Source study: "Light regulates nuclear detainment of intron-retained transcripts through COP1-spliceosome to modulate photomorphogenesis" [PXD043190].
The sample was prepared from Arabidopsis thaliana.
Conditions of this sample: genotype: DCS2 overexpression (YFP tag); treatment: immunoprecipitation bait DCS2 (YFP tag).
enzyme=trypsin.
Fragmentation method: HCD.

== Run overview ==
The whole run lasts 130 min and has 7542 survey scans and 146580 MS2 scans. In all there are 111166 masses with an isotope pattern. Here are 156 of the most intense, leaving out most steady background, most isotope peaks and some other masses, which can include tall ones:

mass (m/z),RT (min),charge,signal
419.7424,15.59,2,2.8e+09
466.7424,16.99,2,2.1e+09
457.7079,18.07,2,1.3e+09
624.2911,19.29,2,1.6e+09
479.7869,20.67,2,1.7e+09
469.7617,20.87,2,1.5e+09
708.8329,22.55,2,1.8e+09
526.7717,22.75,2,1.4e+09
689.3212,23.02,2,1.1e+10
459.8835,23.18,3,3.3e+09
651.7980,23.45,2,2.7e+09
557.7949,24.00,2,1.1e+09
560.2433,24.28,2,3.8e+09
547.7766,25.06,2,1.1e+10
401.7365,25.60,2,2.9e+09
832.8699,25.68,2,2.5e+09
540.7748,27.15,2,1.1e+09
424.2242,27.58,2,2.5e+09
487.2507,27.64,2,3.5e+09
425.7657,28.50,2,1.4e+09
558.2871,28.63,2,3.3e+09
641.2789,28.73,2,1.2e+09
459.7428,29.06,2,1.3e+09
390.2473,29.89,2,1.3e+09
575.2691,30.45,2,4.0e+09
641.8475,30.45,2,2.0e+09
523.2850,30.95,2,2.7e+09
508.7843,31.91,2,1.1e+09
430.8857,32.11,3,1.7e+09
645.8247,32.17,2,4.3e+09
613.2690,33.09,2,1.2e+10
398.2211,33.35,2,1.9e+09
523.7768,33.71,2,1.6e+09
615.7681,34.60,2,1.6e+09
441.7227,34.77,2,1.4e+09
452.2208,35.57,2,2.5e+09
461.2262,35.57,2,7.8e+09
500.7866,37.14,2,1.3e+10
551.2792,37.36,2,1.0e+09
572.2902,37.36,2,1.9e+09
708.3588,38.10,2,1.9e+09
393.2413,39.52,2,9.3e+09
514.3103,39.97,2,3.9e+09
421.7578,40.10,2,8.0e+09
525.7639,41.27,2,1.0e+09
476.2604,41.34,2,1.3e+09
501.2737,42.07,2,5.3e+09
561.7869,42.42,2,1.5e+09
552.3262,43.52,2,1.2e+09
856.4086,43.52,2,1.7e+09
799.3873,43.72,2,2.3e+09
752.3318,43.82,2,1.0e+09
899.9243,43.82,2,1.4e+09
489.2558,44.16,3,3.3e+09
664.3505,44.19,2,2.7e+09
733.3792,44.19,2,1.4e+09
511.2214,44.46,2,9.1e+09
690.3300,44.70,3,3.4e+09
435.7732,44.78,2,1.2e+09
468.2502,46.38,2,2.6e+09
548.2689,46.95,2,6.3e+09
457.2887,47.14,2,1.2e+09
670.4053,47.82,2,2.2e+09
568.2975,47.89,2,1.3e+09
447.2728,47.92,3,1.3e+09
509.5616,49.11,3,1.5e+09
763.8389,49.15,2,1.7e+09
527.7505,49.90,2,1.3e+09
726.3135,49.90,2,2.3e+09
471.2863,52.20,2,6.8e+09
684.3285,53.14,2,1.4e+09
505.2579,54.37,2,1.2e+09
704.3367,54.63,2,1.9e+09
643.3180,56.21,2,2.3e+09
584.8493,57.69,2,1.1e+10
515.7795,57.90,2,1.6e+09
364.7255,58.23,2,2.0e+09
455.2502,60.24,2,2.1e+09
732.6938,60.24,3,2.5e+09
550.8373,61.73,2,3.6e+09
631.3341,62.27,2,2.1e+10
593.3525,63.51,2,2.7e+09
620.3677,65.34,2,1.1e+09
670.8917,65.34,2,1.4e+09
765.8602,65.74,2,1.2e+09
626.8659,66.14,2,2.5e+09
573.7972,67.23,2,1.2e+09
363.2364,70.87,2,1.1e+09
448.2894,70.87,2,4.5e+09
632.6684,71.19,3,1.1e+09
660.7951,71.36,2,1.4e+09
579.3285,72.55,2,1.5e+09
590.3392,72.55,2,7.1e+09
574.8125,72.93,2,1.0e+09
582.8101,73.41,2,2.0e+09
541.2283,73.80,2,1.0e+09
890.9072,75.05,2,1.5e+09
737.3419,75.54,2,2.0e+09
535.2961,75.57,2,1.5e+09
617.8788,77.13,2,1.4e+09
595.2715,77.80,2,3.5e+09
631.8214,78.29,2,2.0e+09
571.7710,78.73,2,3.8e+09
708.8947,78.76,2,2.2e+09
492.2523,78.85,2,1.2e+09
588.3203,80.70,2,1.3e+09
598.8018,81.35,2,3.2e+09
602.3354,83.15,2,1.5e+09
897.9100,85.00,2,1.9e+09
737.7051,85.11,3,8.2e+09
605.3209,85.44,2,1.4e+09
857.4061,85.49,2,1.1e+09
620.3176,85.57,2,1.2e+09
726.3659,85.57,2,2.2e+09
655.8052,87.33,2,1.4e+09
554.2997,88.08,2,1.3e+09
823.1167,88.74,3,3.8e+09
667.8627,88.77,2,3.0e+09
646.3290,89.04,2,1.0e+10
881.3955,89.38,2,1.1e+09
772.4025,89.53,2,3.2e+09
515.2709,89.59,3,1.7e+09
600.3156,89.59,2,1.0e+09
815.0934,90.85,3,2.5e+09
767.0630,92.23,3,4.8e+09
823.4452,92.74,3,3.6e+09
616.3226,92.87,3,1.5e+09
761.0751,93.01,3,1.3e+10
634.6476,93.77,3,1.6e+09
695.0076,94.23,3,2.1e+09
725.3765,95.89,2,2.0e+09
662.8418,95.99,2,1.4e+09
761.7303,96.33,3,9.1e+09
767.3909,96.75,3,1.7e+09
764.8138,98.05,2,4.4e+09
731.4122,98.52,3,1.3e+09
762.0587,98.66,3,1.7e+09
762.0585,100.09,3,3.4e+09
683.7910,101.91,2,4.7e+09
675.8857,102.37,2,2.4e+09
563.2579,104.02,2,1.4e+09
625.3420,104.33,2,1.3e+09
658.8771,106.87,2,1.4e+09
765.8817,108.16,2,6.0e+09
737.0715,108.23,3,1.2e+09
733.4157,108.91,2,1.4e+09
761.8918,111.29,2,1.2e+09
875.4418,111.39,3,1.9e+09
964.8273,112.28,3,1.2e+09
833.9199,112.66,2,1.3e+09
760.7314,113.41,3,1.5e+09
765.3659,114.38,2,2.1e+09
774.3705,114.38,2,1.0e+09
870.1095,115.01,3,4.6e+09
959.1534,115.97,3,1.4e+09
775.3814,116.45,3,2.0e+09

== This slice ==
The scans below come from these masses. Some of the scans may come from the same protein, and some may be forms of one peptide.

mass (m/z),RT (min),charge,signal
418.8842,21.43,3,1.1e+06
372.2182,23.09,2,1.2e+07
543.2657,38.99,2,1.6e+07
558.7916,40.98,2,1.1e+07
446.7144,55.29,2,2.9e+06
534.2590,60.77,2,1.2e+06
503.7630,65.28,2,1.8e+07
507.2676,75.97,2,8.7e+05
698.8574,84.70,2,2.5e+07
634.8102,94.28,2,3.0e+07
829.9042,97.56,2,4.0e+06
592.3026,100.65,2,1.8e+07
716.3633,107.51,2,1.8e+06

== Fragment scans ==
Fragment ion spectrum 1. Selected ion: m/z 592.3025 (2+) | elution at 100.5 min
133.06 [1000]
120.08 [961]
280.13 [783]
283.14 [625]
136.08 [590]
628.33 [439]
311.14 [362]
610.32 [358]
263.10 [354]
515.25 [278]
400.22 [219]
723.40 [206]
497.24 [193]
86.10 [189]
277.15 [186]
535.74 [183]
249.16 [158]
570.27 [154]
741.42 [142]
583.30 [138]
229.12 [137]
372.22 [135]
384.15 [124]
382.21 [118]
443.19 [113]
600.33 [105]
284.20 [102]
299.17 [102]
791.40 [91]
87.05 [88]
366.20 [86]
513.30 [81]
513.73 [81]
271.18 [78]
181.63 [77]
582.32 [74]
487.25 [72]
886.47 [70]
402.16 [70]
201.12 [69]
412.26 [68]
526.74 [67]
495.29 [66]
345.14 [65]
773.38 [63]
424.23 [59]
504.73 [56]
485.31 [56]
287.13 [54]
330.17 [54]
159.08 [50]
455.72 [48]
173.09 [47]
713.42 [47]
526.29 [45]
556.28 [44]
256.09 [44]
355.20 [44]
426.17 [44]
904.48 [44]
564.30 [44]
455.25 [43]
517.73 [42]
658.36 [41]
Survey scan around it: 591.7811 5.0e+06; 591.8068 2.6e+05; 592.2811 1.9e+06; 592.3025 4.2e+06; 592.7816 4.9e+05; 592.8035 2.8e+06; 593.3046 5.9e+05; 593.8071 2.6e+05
Identified fragments: imm(L/I) at 86.10 | imm(N) at 87.05 | imm(F) at 120.08 | y1 at 133.06 | imm(Y) at 136.08 | TG internal at 159.08 | a2 at 201.12 | b2 at 229.12 | IY-CO internal at 249.16 | y2-NH3 at 263.10 | IY internal at 277.15 | y2 at 280.13 | YF-CO internal at 283.14 | GLI internal at 284.20 | TGAG internal at 287.13 | GAGL internal at 299.17 | YF internal at 311.14 | b3 at 330.17 | DTGA internal at 345.14 | IYF internal at 424.23 | y3-NH3 at 426.17 | y3 at 443.19 | a6 at 487.25 | b6-H2O at 497.24 | b6 at 515.25 | y4 at 556.28 | precursor-H2O^2 at 583.30 | a7 at 600.33 | b7-H2O at 610.32 | b7 at 628.33 | a8 at 713.42 | b8-H2O at 723.40 | b8 at 741.42 | b9-H2O at 886.47 | b9 at 904.48
Candidate: LDTGAGLIYFN - 0.99
From: Cysteine-rich repeat secretory protein 55 (CRRSP55, Q9LV60)

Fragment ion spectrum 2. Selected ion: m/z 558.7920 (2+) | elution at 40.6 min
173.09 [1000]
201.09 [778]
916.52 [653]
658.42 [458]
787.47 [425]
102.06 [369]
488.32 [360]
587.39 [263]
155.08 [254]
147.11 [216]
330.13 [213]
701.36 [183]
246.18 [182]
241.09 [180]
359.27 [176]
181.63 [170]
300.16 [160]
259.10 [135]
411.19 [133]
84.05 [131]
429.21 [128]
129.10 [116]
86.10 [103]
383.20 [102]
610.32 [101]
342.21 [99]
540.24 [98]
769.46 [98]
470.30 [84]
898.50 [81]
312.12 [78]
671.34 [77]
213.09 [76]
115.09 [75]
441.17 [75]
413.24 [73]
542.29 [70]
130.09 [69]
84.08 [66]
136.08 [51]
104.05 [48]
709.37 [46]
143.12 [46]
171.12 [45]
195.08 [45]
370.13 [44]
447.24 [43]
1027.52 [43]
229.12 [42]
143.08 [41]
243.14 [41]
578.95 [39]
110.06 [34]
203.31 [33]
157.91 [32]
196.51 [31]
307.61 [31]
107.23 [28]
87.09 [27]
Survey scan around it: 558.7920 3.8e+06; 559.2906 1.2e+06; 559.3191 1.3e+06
Identified fragments: imm(E-H2O) at 84.05 | imm(K-NH3) at 84.08 | imm(L/I) at 86.10 | imm(E) at 102.06 | y1-H2O at 129.10 | y1-NH3 at 130.09 | AV-CO internal at 143.12 | y1 at 147.11 | AV internal at 171.12 | a2 at 173.09 | b2 at 201.09 | VE internal at 229.12 | EE-H2O internal at 241.09 | EI internal at 243.14 | y2 at 246.18 | EE internal at 259.10 | EAV internal at 300.16 | b3-H2O at 312.12 | b3 at 330.13 | VEI internal at 342.21 | y3 at 359.27 | AVEI internal at 413.24 | EEAV internal at 429.21 | b4-H2O at 441.17 | y4-H2O at 470.30 | y4 at 488.32 | y5 at 587.39 | y6 at 658.42 | y7-H2O at 769.46 | y7 at 787.47 | y8-H2O at 898.50 | y8 at 916.52
Candidate: AEEEAVEIVK - 0.99
From: YCF37 (AXX17_At2g19300, A0A178VUP0)

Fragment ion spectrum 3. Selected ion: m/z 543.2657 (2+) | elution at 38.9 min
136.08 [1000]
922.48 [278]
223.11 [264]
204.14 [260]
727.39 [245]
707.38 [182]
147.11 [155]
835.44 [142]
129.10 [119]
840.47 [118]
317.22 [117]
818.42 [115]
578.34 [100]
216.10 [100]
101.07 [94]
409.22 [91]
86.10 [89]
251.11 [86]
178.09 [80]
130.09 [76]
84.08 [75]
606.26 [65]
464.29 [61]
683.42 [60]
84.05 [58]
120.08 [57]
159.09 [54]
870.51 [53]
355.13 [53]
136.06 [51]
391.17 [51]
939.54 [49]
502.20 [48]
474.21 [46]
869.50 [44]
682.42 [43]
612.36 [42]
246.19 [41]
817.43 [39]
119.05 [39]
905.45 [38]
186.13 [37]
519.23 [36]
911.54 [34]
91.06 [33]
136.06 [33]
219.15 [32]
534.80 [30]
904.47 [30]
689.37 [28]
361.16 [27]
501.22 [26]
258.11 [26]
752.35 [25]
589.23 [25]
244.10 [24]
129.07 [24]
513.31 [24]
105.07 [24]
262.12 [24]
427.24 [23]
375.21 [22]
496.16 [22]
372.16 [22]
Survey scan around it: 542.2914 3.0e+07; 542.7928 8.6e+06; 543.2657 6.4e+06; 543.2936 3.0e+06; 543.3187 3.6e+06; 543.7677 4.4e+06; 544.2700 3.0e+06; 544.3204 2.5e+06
Identified fragments: imm(E-H2O) at 84.05 | imm(K-NH3) at 84.08 | imm(L/I) at 86.10 | imm(Q) at 101.07 | imm(F) at 120.08 | y1-H2O at 129.10 | y1-NH3 at 130.09 | imm(Y) at 136.08 | y1 at 147.11 | y2-H2O at 186.13 | y2 at 204.14 | SQ internal at 216.10 | a2 at 223.11 | EN internal at 244.10 | b2 at 251.11 | QE internal at 258.11 | NF internal at 262.12 | y3 at 317.22 | b3-H2O at 361.16 | QEN internal at 372.16 | NFI internal at 375.21 | ENF internal at 391.17 | y7-H2O^2 at 409.22 | y4 at 464.29 | QENF internal at 519.23 | y5 at 578.34 | y6-H2O at 689.37 | y6 at 707.38 | y7-H2O at 817.43 | y7-NH3 at 818.42 | y7 at 835.44 | y8-H2O at 904.47 | y8-NH3 at 905.45 | y8 at 922.48
Candidate: YSQENFIGK - 0.99
From: Cysteine-rich repeat secretory protein 55 (CRRSP55, Q9LV60)
Likely co-fragmented peptide: RQVIDDIVK (2+), giving y2 at 246.19 | b5 at 612.36 | b6 at 727.39 | b7 at 840.47 | b8 at 939.54

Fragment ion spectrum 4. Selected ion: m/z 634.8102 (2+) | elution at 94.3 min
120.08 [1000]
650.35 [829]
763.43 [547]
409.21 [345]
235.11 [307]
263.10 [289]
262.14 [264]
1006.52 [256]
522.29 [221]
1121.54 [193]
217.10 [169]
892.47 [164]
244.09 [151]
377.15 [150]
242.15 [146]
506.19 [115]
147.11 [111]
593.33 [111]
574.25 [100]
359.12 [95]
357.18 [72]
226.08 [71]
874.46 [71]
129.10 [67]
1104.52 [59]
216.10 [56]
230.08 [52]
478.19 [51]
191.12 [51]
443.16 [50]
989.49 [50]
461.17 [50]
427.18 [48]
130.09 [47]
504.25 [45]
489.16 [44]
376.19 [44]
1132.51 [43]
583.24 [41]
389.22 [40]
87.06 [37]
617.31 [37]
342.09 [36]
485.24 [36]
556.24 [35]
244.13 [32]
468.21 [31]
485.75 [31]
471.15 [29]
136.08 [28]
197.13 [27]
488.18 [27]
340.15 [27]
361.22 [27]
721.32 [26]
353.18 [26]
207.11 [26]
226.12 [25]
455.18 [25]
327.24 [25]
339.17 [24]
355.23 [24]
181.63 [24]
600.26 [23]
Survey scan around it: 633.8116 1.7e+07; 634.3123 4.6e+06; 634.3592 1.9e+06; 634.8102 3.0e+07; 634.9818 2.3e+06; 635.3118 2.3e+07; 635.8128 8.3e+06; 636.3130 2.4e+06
Identified fragments: imm(N) at 87.06 | imm(F) at 120.08 | y1-H2O at 129.10 | y1-NH3 at 130.09 | y1 at 147.11 | NE-CO internal at 216.10 | NE-H2O internal at 226.08 | DN internal at 230.08 | a2 at 235.11 | LGA internal at 242.15 | NE internal at 244.09 | y2-H2O at 244.13 | y2 at 262.14 | b2 at 263.10 | NEL-H2O internal at 339.17 | LGAL internal at 355.23 | NEL internal at 357.18 | LFD internal at 376.19 | b3 at 377.15 | GALF internal at 389.22 | y3 at 409.21 | a4 at 478.19 | b4-H2O at 488.18 | b4-NH3 at 489.16 | b4 at 506.19 | y4 at 522.29 | y5 at 593.33 | y6 at 650.35 | y7 at 763.43 | y8-H2O at 874.46 | y8 at 892.47 | y9 at 1006.52 | y10 at 1121.54
Candidate: FDNELGALFDK - 0.99
From: Cysteine-rich repeat secretory protein 55 (CRRSP55, Q9LV60)

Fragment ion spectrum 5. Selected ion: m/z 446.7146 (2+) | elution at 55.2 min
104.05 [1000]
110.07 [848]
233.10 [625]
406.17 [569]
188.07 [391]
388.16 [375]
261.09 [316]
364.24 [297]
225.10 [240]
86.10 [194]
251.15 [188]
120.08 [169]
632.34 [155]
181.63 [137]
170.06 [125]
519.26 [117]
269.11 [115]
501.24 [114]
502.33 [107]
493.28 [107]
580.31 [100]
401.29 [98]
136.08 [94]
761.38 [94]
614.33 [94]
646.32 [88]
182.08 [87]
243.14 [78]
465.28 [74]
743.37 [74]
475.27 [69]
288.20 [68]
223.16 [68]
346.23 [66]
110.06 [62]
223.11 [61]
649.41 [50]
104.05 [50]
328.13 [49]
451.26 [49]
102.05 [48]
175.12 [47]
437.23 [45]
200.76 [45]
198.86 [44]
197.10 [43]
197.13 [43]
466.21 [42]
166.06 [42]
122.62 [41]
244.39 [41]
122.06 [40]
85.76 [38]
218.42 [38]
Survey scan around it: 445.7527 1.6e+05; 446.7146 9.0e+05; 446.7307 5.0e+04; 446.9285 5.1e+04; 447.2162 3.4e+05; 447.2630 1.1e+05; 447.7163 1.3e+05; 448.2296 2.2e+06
Identified fragments: imm(L/I) at 86.10 | imm(E) at 102.05 | imm(M) at 104.05 | imm(H) at 110.07 | imm(Y) at 136.08 | y1 at 182.08 | HS-CO internal at 197.10 | LH-CO internal at 223.16 | HS internal at 225.10 | a2 at 233.10 | EL internal at 243.14 | LH internal at 251.15 | b2 at 261.09 | y2 at 269.11 | LLH internal at 364.24 | y3-H2O at 388.16 | y3 at 406.17 | LLHS internal at 451.26 | ELLH internal at 493.28 | y4-H2O at 501.24 | y4 at 519.26 | y5-H2O at 614.33 | y5 at 632.34 | y6-H2O at 743.37 | y6 at 761.38
Candidate: MELLHSY - 0.99
From: Vacuolar protein-sorting-associated protein 33 homolog (VPS33, Q94KJ7)

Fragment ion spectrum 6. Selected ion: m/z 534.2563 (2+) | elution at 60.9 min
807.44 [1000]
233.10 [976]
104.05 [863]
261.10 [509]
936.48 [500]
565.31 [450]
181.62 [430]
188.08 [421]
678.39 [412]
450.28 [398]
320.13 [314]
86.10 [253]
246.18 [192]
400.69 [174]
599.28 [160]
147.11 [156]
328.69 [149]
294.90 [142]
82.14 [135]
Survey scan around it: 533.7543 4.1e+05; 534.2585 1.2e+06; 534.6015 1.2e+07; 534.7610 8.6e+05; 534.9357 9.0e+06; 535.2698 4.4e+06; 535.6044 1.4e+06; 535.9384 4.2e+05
Identified fragments: imm(L/I) at 86.10 | imm(M) at 104.05 | y1 at 147.11 | a2 at 233.10 | y2 at 246.18 | b2 at 261.10 | DGF internal at 320.13 | y4 at 450.28 | y5 at 565.31 | y6 at 678.39 | y7 at 807.44 | y8 at 936.48
Candidate: MEEIDGFVK - 0.99
From: NADH dehydrogenase [ubiquinone] 1 alpha subcomplex subunit 12 (At4g26965, Q8RXY1)

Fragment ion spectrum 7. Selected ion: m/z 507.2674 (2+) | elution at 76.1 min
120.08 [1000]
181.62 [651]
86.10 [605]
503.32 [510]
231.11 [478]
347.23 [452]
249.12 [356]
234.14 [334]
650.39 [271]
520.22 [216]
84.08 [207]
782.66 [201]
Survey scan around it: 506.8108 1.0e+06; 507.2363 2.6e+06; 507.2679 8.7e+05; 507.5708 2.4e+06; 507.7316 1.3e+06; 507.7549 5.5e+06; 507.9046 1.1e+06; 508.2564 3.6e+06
Identified fragments: imm(K-NH3) at 84.08 | imm(L/I) at 86.10 | imm(F) at 120.08 | y2 at 234.14 | a2 at 249.12 | y3 at 347.23 | y5 at 503.32 | y6 at 650.39
Candidate: EFSFGVISK - 0.99
From: Vacuolar protein-sorting-associated protein 33 homolog (VPS33, Q94KJ7)

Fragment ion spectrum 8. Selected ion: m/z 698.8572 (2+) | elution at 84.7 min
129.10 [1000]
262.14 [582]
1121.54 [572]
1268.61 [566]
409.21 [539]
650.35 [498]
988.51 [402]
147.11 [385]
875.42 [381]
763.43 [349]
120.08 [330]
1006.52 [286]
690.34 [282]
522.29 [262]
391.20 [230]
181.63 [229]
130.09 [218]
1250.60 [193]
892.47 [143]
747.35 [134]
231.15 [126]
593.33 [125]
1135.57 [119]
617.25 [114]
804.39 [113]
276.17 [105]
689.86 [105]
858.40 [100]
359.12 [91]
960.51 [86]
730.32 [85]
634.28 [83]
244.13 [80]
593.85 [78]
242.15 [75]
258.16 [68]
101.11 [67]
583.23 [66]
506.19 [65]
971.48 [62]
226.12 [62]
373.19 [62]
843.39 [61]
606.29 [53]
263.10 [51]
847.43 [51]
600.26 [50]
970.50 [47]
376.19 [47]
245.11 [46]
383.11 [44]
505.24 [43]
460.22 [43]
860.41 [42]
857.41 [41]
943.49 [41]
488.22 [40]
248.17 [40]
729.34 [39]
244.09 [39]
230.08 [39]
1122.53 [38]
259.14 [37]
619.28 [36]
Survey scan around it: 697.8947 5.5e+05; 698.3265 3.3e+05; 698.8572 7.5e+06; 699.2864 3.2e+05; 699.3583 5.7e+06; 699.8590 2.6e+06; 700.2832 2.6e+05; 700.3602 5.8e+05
Compared with scan 4, this peptide measures about 128.09 Da heavier. Recurring here: that scan's y3, y4, y5, y6, y7, y8, y9 and y10. Moved by the same mass: that scan's b2 to 391.20 (b3 here), b3 to 505.24 (b4 here), b4 to 634.28 (b5 here).
Identified fragments: a1 at 101.11 | imm(F) at 120.08 | y1-H2O at 129.10 | y1-NH3 at 130.09 | y1 at 147.11 | DN internal at 230.08 | LGA internal at 242.15 | NE internal at 244.09 | y2-H2O at 244.13 | y2-NH3 at 245.11 | a2 at 248.17 | b2-H2O at 258.16 | b2-NH3 at 259.14 | y2 at 262.14 | FD internal at 263.10 | b2 at 276.17 | DNE internal at 359.12 | b3-H2O at 373.19 | LFD internal at 376.19 | b3 at 391.20 | y3 at 409.21 | b4 at 505.24 | FDNE internal at 506.19 | y4 at 522.29 | y5 at 593.33 | a5 at 606.29 | b5-NH3 at 617.25 | b5 at 634.28 | y6 at 650.35 | precursor-H2O^2 at 689.86 | precursor-NH3^2 at 690.34 | y7 at 763.43 | b7 at 804.39 | a8 at 847.43 | b8-H2O at 857.41 | b8-NH3 at 858.40 | b8 at 875.42 | y8 at 892.47 | a9 at 960.51 | b9-H2O at 970.50 | b9-NH3 at 971.48 | b9 at 988.51 | y9 at 1006.52 | y10 at 1121.54 | b10 at 1135.57 | b11 at 1250.60 | y11 at 1268.61
Candidate: KFDNELGALFDK - 0.99
From: Cysteine-rich repeat secretory protein 55 (CRRSP55, Q9LV60)

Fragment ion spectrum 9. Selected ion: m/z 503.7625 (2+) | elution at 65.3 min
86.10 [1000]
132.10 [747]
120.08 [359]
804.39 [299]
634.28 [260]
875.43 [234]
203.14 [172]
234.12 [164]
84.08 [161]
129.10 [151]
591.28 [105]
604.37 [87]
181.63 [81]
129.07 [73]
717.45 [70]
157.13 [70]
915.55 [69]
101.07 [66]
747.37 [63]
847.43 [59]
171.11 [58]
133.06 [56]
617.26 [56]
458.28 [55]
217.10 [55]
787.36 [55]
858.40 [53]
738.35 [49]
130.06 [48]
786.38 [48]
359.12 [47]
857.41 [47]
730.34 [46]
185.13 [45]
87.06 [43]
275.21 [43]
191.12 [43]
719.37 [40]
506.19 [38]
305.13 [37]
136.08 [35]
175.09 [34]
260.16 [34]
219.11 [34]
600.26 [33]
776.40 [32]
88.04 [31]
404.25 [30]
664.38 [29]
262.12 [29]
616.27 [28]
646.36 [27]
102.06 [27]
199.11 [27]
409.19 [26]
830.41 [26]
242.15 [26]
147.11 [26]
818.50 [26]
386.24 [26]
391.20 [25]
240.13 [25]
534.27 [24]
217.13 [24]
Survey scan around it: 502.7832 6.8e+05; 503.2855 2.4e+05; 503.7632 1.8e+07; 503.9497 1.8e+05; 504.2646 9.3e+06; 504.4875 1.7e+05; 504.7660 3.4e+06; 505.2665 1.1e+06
Compared with scan 8, this peptide measures about 390.19 Da lighter. The peaks in common include that scan's b3, b5, b7 and b8. Moved by the same mass: that scan's y4 to 132.10 (y1 here), y5 to 203.14 (y2 here), y6 to 260.16 (y3 here).
Identified fragments: imm(K-NH3) at 84.08 | imm(L/I) at 86.10 | imm(N) at 87.06 | imm(D) at 88.04 | GA-CO internal at 101.07 | imm(E) at 102.06 | imm(F) at 120.08 | GA internal at 129.07 | y1 at 132.10 | LG internal at 171.11 | y2-H2O at 185.13 | y2 at 203.14 | y3-H2O at 242.15 | y3 at 260.16 | DNE internal at 359.12 | b3 at 391.20 | FDNE internal at 506.19 | b5-H2O at 616.27 | b5-NH3 at 617.26 | b5 at 634.28 | b6-NH3 at 730.34 | b6 at 747.37 | a7 at 776.40 | b7-H2O at 786.38 | b7-NH3 at 787.36 | b7 at 804.39 | a8 at 847.43 | b8-H2O at 857.41 | b8-NH3 at 858.40 | b8 at 875.43
Candidate: KFDNELGAL - 0.99
From: Cysteine-rich repeat secretory protein 55 (CRRSP55, Q9LV60)

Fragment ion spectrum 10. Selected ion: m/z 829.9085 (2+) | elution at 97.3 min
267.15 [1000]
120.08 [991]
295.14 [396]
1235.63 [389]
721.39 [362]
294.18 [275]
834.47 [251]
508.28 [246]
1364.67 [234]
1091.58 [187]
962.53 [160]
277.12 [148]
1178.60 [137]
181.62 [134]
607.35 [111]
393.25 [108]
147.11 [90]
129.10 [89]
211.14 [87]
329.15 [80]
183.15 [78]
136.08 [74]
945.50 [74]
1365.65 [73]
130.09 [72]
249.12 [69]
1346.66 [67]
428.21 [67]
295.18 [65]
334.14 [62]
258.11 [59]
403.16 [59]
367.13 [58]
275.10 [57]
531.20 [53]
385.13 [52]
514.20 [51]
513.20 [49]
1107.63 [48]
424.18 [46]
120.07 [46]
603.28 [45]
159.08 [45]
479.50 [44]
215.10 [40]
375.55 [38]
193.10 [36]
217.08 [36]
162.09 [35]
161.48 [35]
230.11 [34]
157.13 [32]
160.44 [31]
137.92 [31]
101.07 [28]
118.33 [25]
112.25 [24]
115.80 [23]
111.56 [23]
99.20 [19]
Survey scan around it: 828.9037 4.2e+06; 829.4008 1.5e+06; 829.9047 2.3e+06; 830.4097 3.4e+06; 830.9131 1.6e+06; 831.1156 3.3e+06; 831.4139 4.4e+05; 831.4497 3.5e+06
Identified fragments: imm(Q) at 101.07 | imm(F) at 120.08 | y1-H2O at 129.10 | y1-NH3 at 130.09 | y1 at 147.11 | VD internal at 215.10 | SE internal at 217.08 | FE-CO internal at 249.12 | EQ internal at 258.11 | a2 at 267.15 | FE internal at 277.12 | y2 at 294.18 | b2 at 295.14 | NVD internal at 329.15 | y3 at 393.25 | b3 at 424.18 | NVDV internal at 428.21 | y4 at 508.28 | y5 at 607.35 | y6 at 721.39 | y7 at 834.47 | y8-NH3 at 945.50 | y8 at 962.53 | y9 at 1091.58 | y10 at 1178.60 | y11 at 1235.63 | y12-H2O at 1346.66 | y12 at 1364.67 | b12 at 1365.65
Candidate: FFEGSEQINVDVFK - 0.99
From: Transmembrane protein, putative (DUF1118) (RIQ2, Q94F10)

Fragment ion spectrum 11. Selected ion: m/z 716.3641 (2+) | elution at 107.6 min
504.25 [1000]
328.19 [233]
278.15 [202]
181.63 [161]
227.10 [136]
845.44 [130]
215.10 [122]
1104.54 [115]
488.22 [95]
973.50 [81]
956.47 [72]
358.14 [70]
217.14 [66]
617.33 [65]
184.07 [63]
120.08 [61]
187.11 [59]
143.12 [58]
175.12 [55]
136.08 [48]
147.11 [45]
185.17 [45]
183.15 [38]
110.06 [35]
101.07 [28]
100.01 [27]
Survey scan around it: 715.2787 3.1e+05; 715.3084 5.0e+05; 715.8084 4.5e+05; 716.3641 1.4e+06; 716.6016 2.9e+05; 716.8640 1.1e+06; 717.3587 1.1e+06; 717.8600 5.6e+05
Identified fragments: imm(Q) at 101.07 | y1 at 147.11 | a2 at 187.11 | b2 at 215.10 | PE internal at 227.10 | y2 at 278.15 | b3 at 328.19 | PEM internal at 358.14 | DLMQ internal at 488.22 | y4 at 504.25 | y5 at 617.33 | y7 at 845.44 | y8-NH3 at 956.47 | y8 at 973.50 | y9 at 1104.54
Candidate: VDLMQDLIPEMK - 0.99
From: Probable methyltransferase PMT20 (At1g31850, Q9C6S7) (or a close relative)

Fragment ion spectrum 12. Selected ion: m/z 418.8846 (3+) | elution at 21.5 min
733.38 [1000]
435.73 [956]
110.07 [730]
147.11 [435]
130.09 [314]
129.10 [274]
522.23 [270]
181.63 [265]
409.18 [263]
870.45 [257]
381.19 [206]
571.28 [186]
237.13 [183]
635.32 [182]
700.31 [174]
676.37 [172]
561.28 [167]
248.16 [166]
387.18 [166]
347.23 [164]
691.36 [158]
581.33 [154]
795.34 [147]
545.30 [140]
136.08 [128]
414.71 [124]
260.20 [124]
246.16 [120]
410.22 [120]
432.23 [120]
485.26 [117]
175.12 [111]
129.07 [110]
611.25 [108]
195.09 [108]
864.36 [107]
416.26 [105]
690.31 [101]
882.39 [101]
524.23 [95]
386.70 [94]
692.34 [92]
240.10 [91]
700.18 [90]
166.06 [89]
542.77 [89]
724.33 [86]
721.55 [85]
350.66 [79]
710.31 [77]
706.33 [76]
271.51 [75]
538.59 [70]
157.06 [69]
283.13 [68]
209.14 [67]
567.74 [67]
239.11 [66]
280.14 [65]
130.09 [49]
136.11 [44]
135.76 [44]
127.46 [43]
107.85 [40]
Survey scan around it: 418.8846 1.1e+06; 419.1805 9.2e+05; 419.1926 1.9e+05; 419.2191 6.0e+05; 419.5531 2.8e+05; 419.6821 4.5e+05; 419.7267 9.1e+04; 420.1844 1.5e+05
Identified fragments: imm(H) at 110.07 | y1-H2O at 129.10 | y1-NH3 at 130.09 | y1 at 147.11 | HG internal at 195.09 | VH-CO internal at 209.14 | VH internal at 237.13 | y2 at 260.20 | y3 at 347.23 | GDVH internal at 409.18 | y9^2 at 435.73 | y10^2 at 485.26 | y11^2 at 542.77 | b6-H2O at 561.28 | y12^2 at 571.28 | y7 at 676.37 | y8 at 733.38 | y9 at 870.45
Candidate: IGDVHGGSANSLK - 0.99
From: Probable methyltransferase PMT20 (At1g31850, Q9C6S7)

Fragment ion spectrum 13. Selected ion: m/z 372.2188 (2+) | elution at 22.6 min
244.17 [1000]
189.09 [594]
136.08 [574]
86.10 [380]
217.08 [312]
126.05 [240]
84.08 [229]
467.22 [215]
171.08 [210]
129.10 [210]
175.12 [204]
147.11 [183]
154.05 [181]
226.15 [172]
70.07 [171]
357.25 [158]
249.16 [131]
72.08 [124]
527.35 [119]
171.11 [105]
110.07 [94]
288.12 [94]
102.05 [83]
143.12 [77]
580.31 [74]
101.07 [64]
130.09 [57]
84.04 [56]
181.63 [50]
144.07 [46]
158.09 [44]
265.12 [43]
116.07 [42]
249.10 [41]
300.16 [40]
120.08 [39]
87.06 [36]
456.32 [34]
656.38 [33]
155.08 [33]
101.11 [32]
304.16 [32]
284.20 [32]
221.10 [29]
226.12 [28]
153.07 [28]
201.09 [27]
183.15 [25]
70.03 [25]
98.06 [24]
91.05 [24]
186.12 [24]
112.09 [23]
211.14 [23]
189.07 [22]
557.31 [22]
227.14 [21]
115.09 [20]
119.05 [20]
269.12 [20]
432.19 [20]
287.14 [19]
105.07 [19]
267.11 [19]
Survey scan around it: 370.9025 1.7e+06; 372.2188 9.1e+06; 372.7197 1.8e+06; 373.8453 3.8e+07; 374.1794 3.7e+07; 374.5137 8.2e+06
Identified fragments: imm(P) at 70.07 | imm(V) at 72.08 | imm(E-H2O) at 84.04 | imm(K-NH3) at 84.08 | imm(L/I) at 86.10 | imm(K) at 101.11 | imm(E) at 102.05 | y1-H2O at 129.10 | y1-NH3 at 130.09 | AV-CO internal at 143.12 | y1 at 147.11 | AV internal at 171.11 | LP-CO internal at 183.15 | a2 at 189.09 | EA internal at 201.09 | LP internal at 211.14 | b2 at 217.08 | y2-H2O at 226.15 | y2-NH3 at 227.14 | y2 at 244.17 | AVL internal at 284.20 | b3 at 288.12 | EAV internal at 300.16 | y3 at 357.25 | y4 at 456.32 | y5 at 527.35
Candidate: SEAVLPK - 0.95
From: Cysteine-rich repeat secretory protein 55 (CRRSP55, Q9LV60)

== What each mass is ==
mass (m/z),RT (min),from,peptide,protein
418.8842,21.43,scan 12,IGDVHGGSANSLK,At1g31850
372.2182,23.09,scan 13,SEAVLPK,CRRSP55
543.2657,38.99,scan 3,YSQENFIGK,CRRSP55
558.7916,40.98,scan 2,AEEEAVEIVK,YCF37 (A0A178VUP0)
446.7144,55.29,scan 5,MELLHSY,VPS33
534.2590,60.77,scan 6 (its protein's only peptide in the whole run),MEEIDGFVK,NADH dehydrogenase [ubiquinone] 1 alpha subcomplex subunit 12 (Q8RXY1) (rests on one peptide)
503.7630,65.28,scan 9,KFDNELGAL,CRRSP55
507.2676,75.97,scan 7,EFSFGVISK,VPS33
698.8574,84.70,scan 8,KFDNELGALFDK,CRRSP55
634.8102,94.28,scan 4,FDNELGALFDK,CRRSP55
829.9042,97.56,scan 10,FFEGSEQINVDVFK,RIQ2
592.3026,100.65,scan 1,LDTGAGLIYFN,CRRSP55
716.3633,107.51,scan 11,VDLMQDLIPEMK,At1g31850 (or a close relative)

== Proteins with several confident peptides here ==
- Scans 1, 3, 4, 8, 9 and 13: 6 peptides of Cysteine-rich repeat secretory protein 55 (CRRSP55, Q9LV60). These scans cover residues 121-140, 151-162 and 165-171 of its 263 residues.
- Scans 5 and 7: 2 peptides of Vacuolar protein-sorting-associated protein 33 homolog (VPS33, Q94KJ7). These scans cover residues 182-190 and 418-424 of its 592 residues.
- Scans 11 and 12: 2 peptides of Probable methyltransferase PMT20 (At1g31850, Q9C6S7). These scans cover residues 184-195 and 417-429 of its 603 residues. 1 of the peptides could also come from a close relative.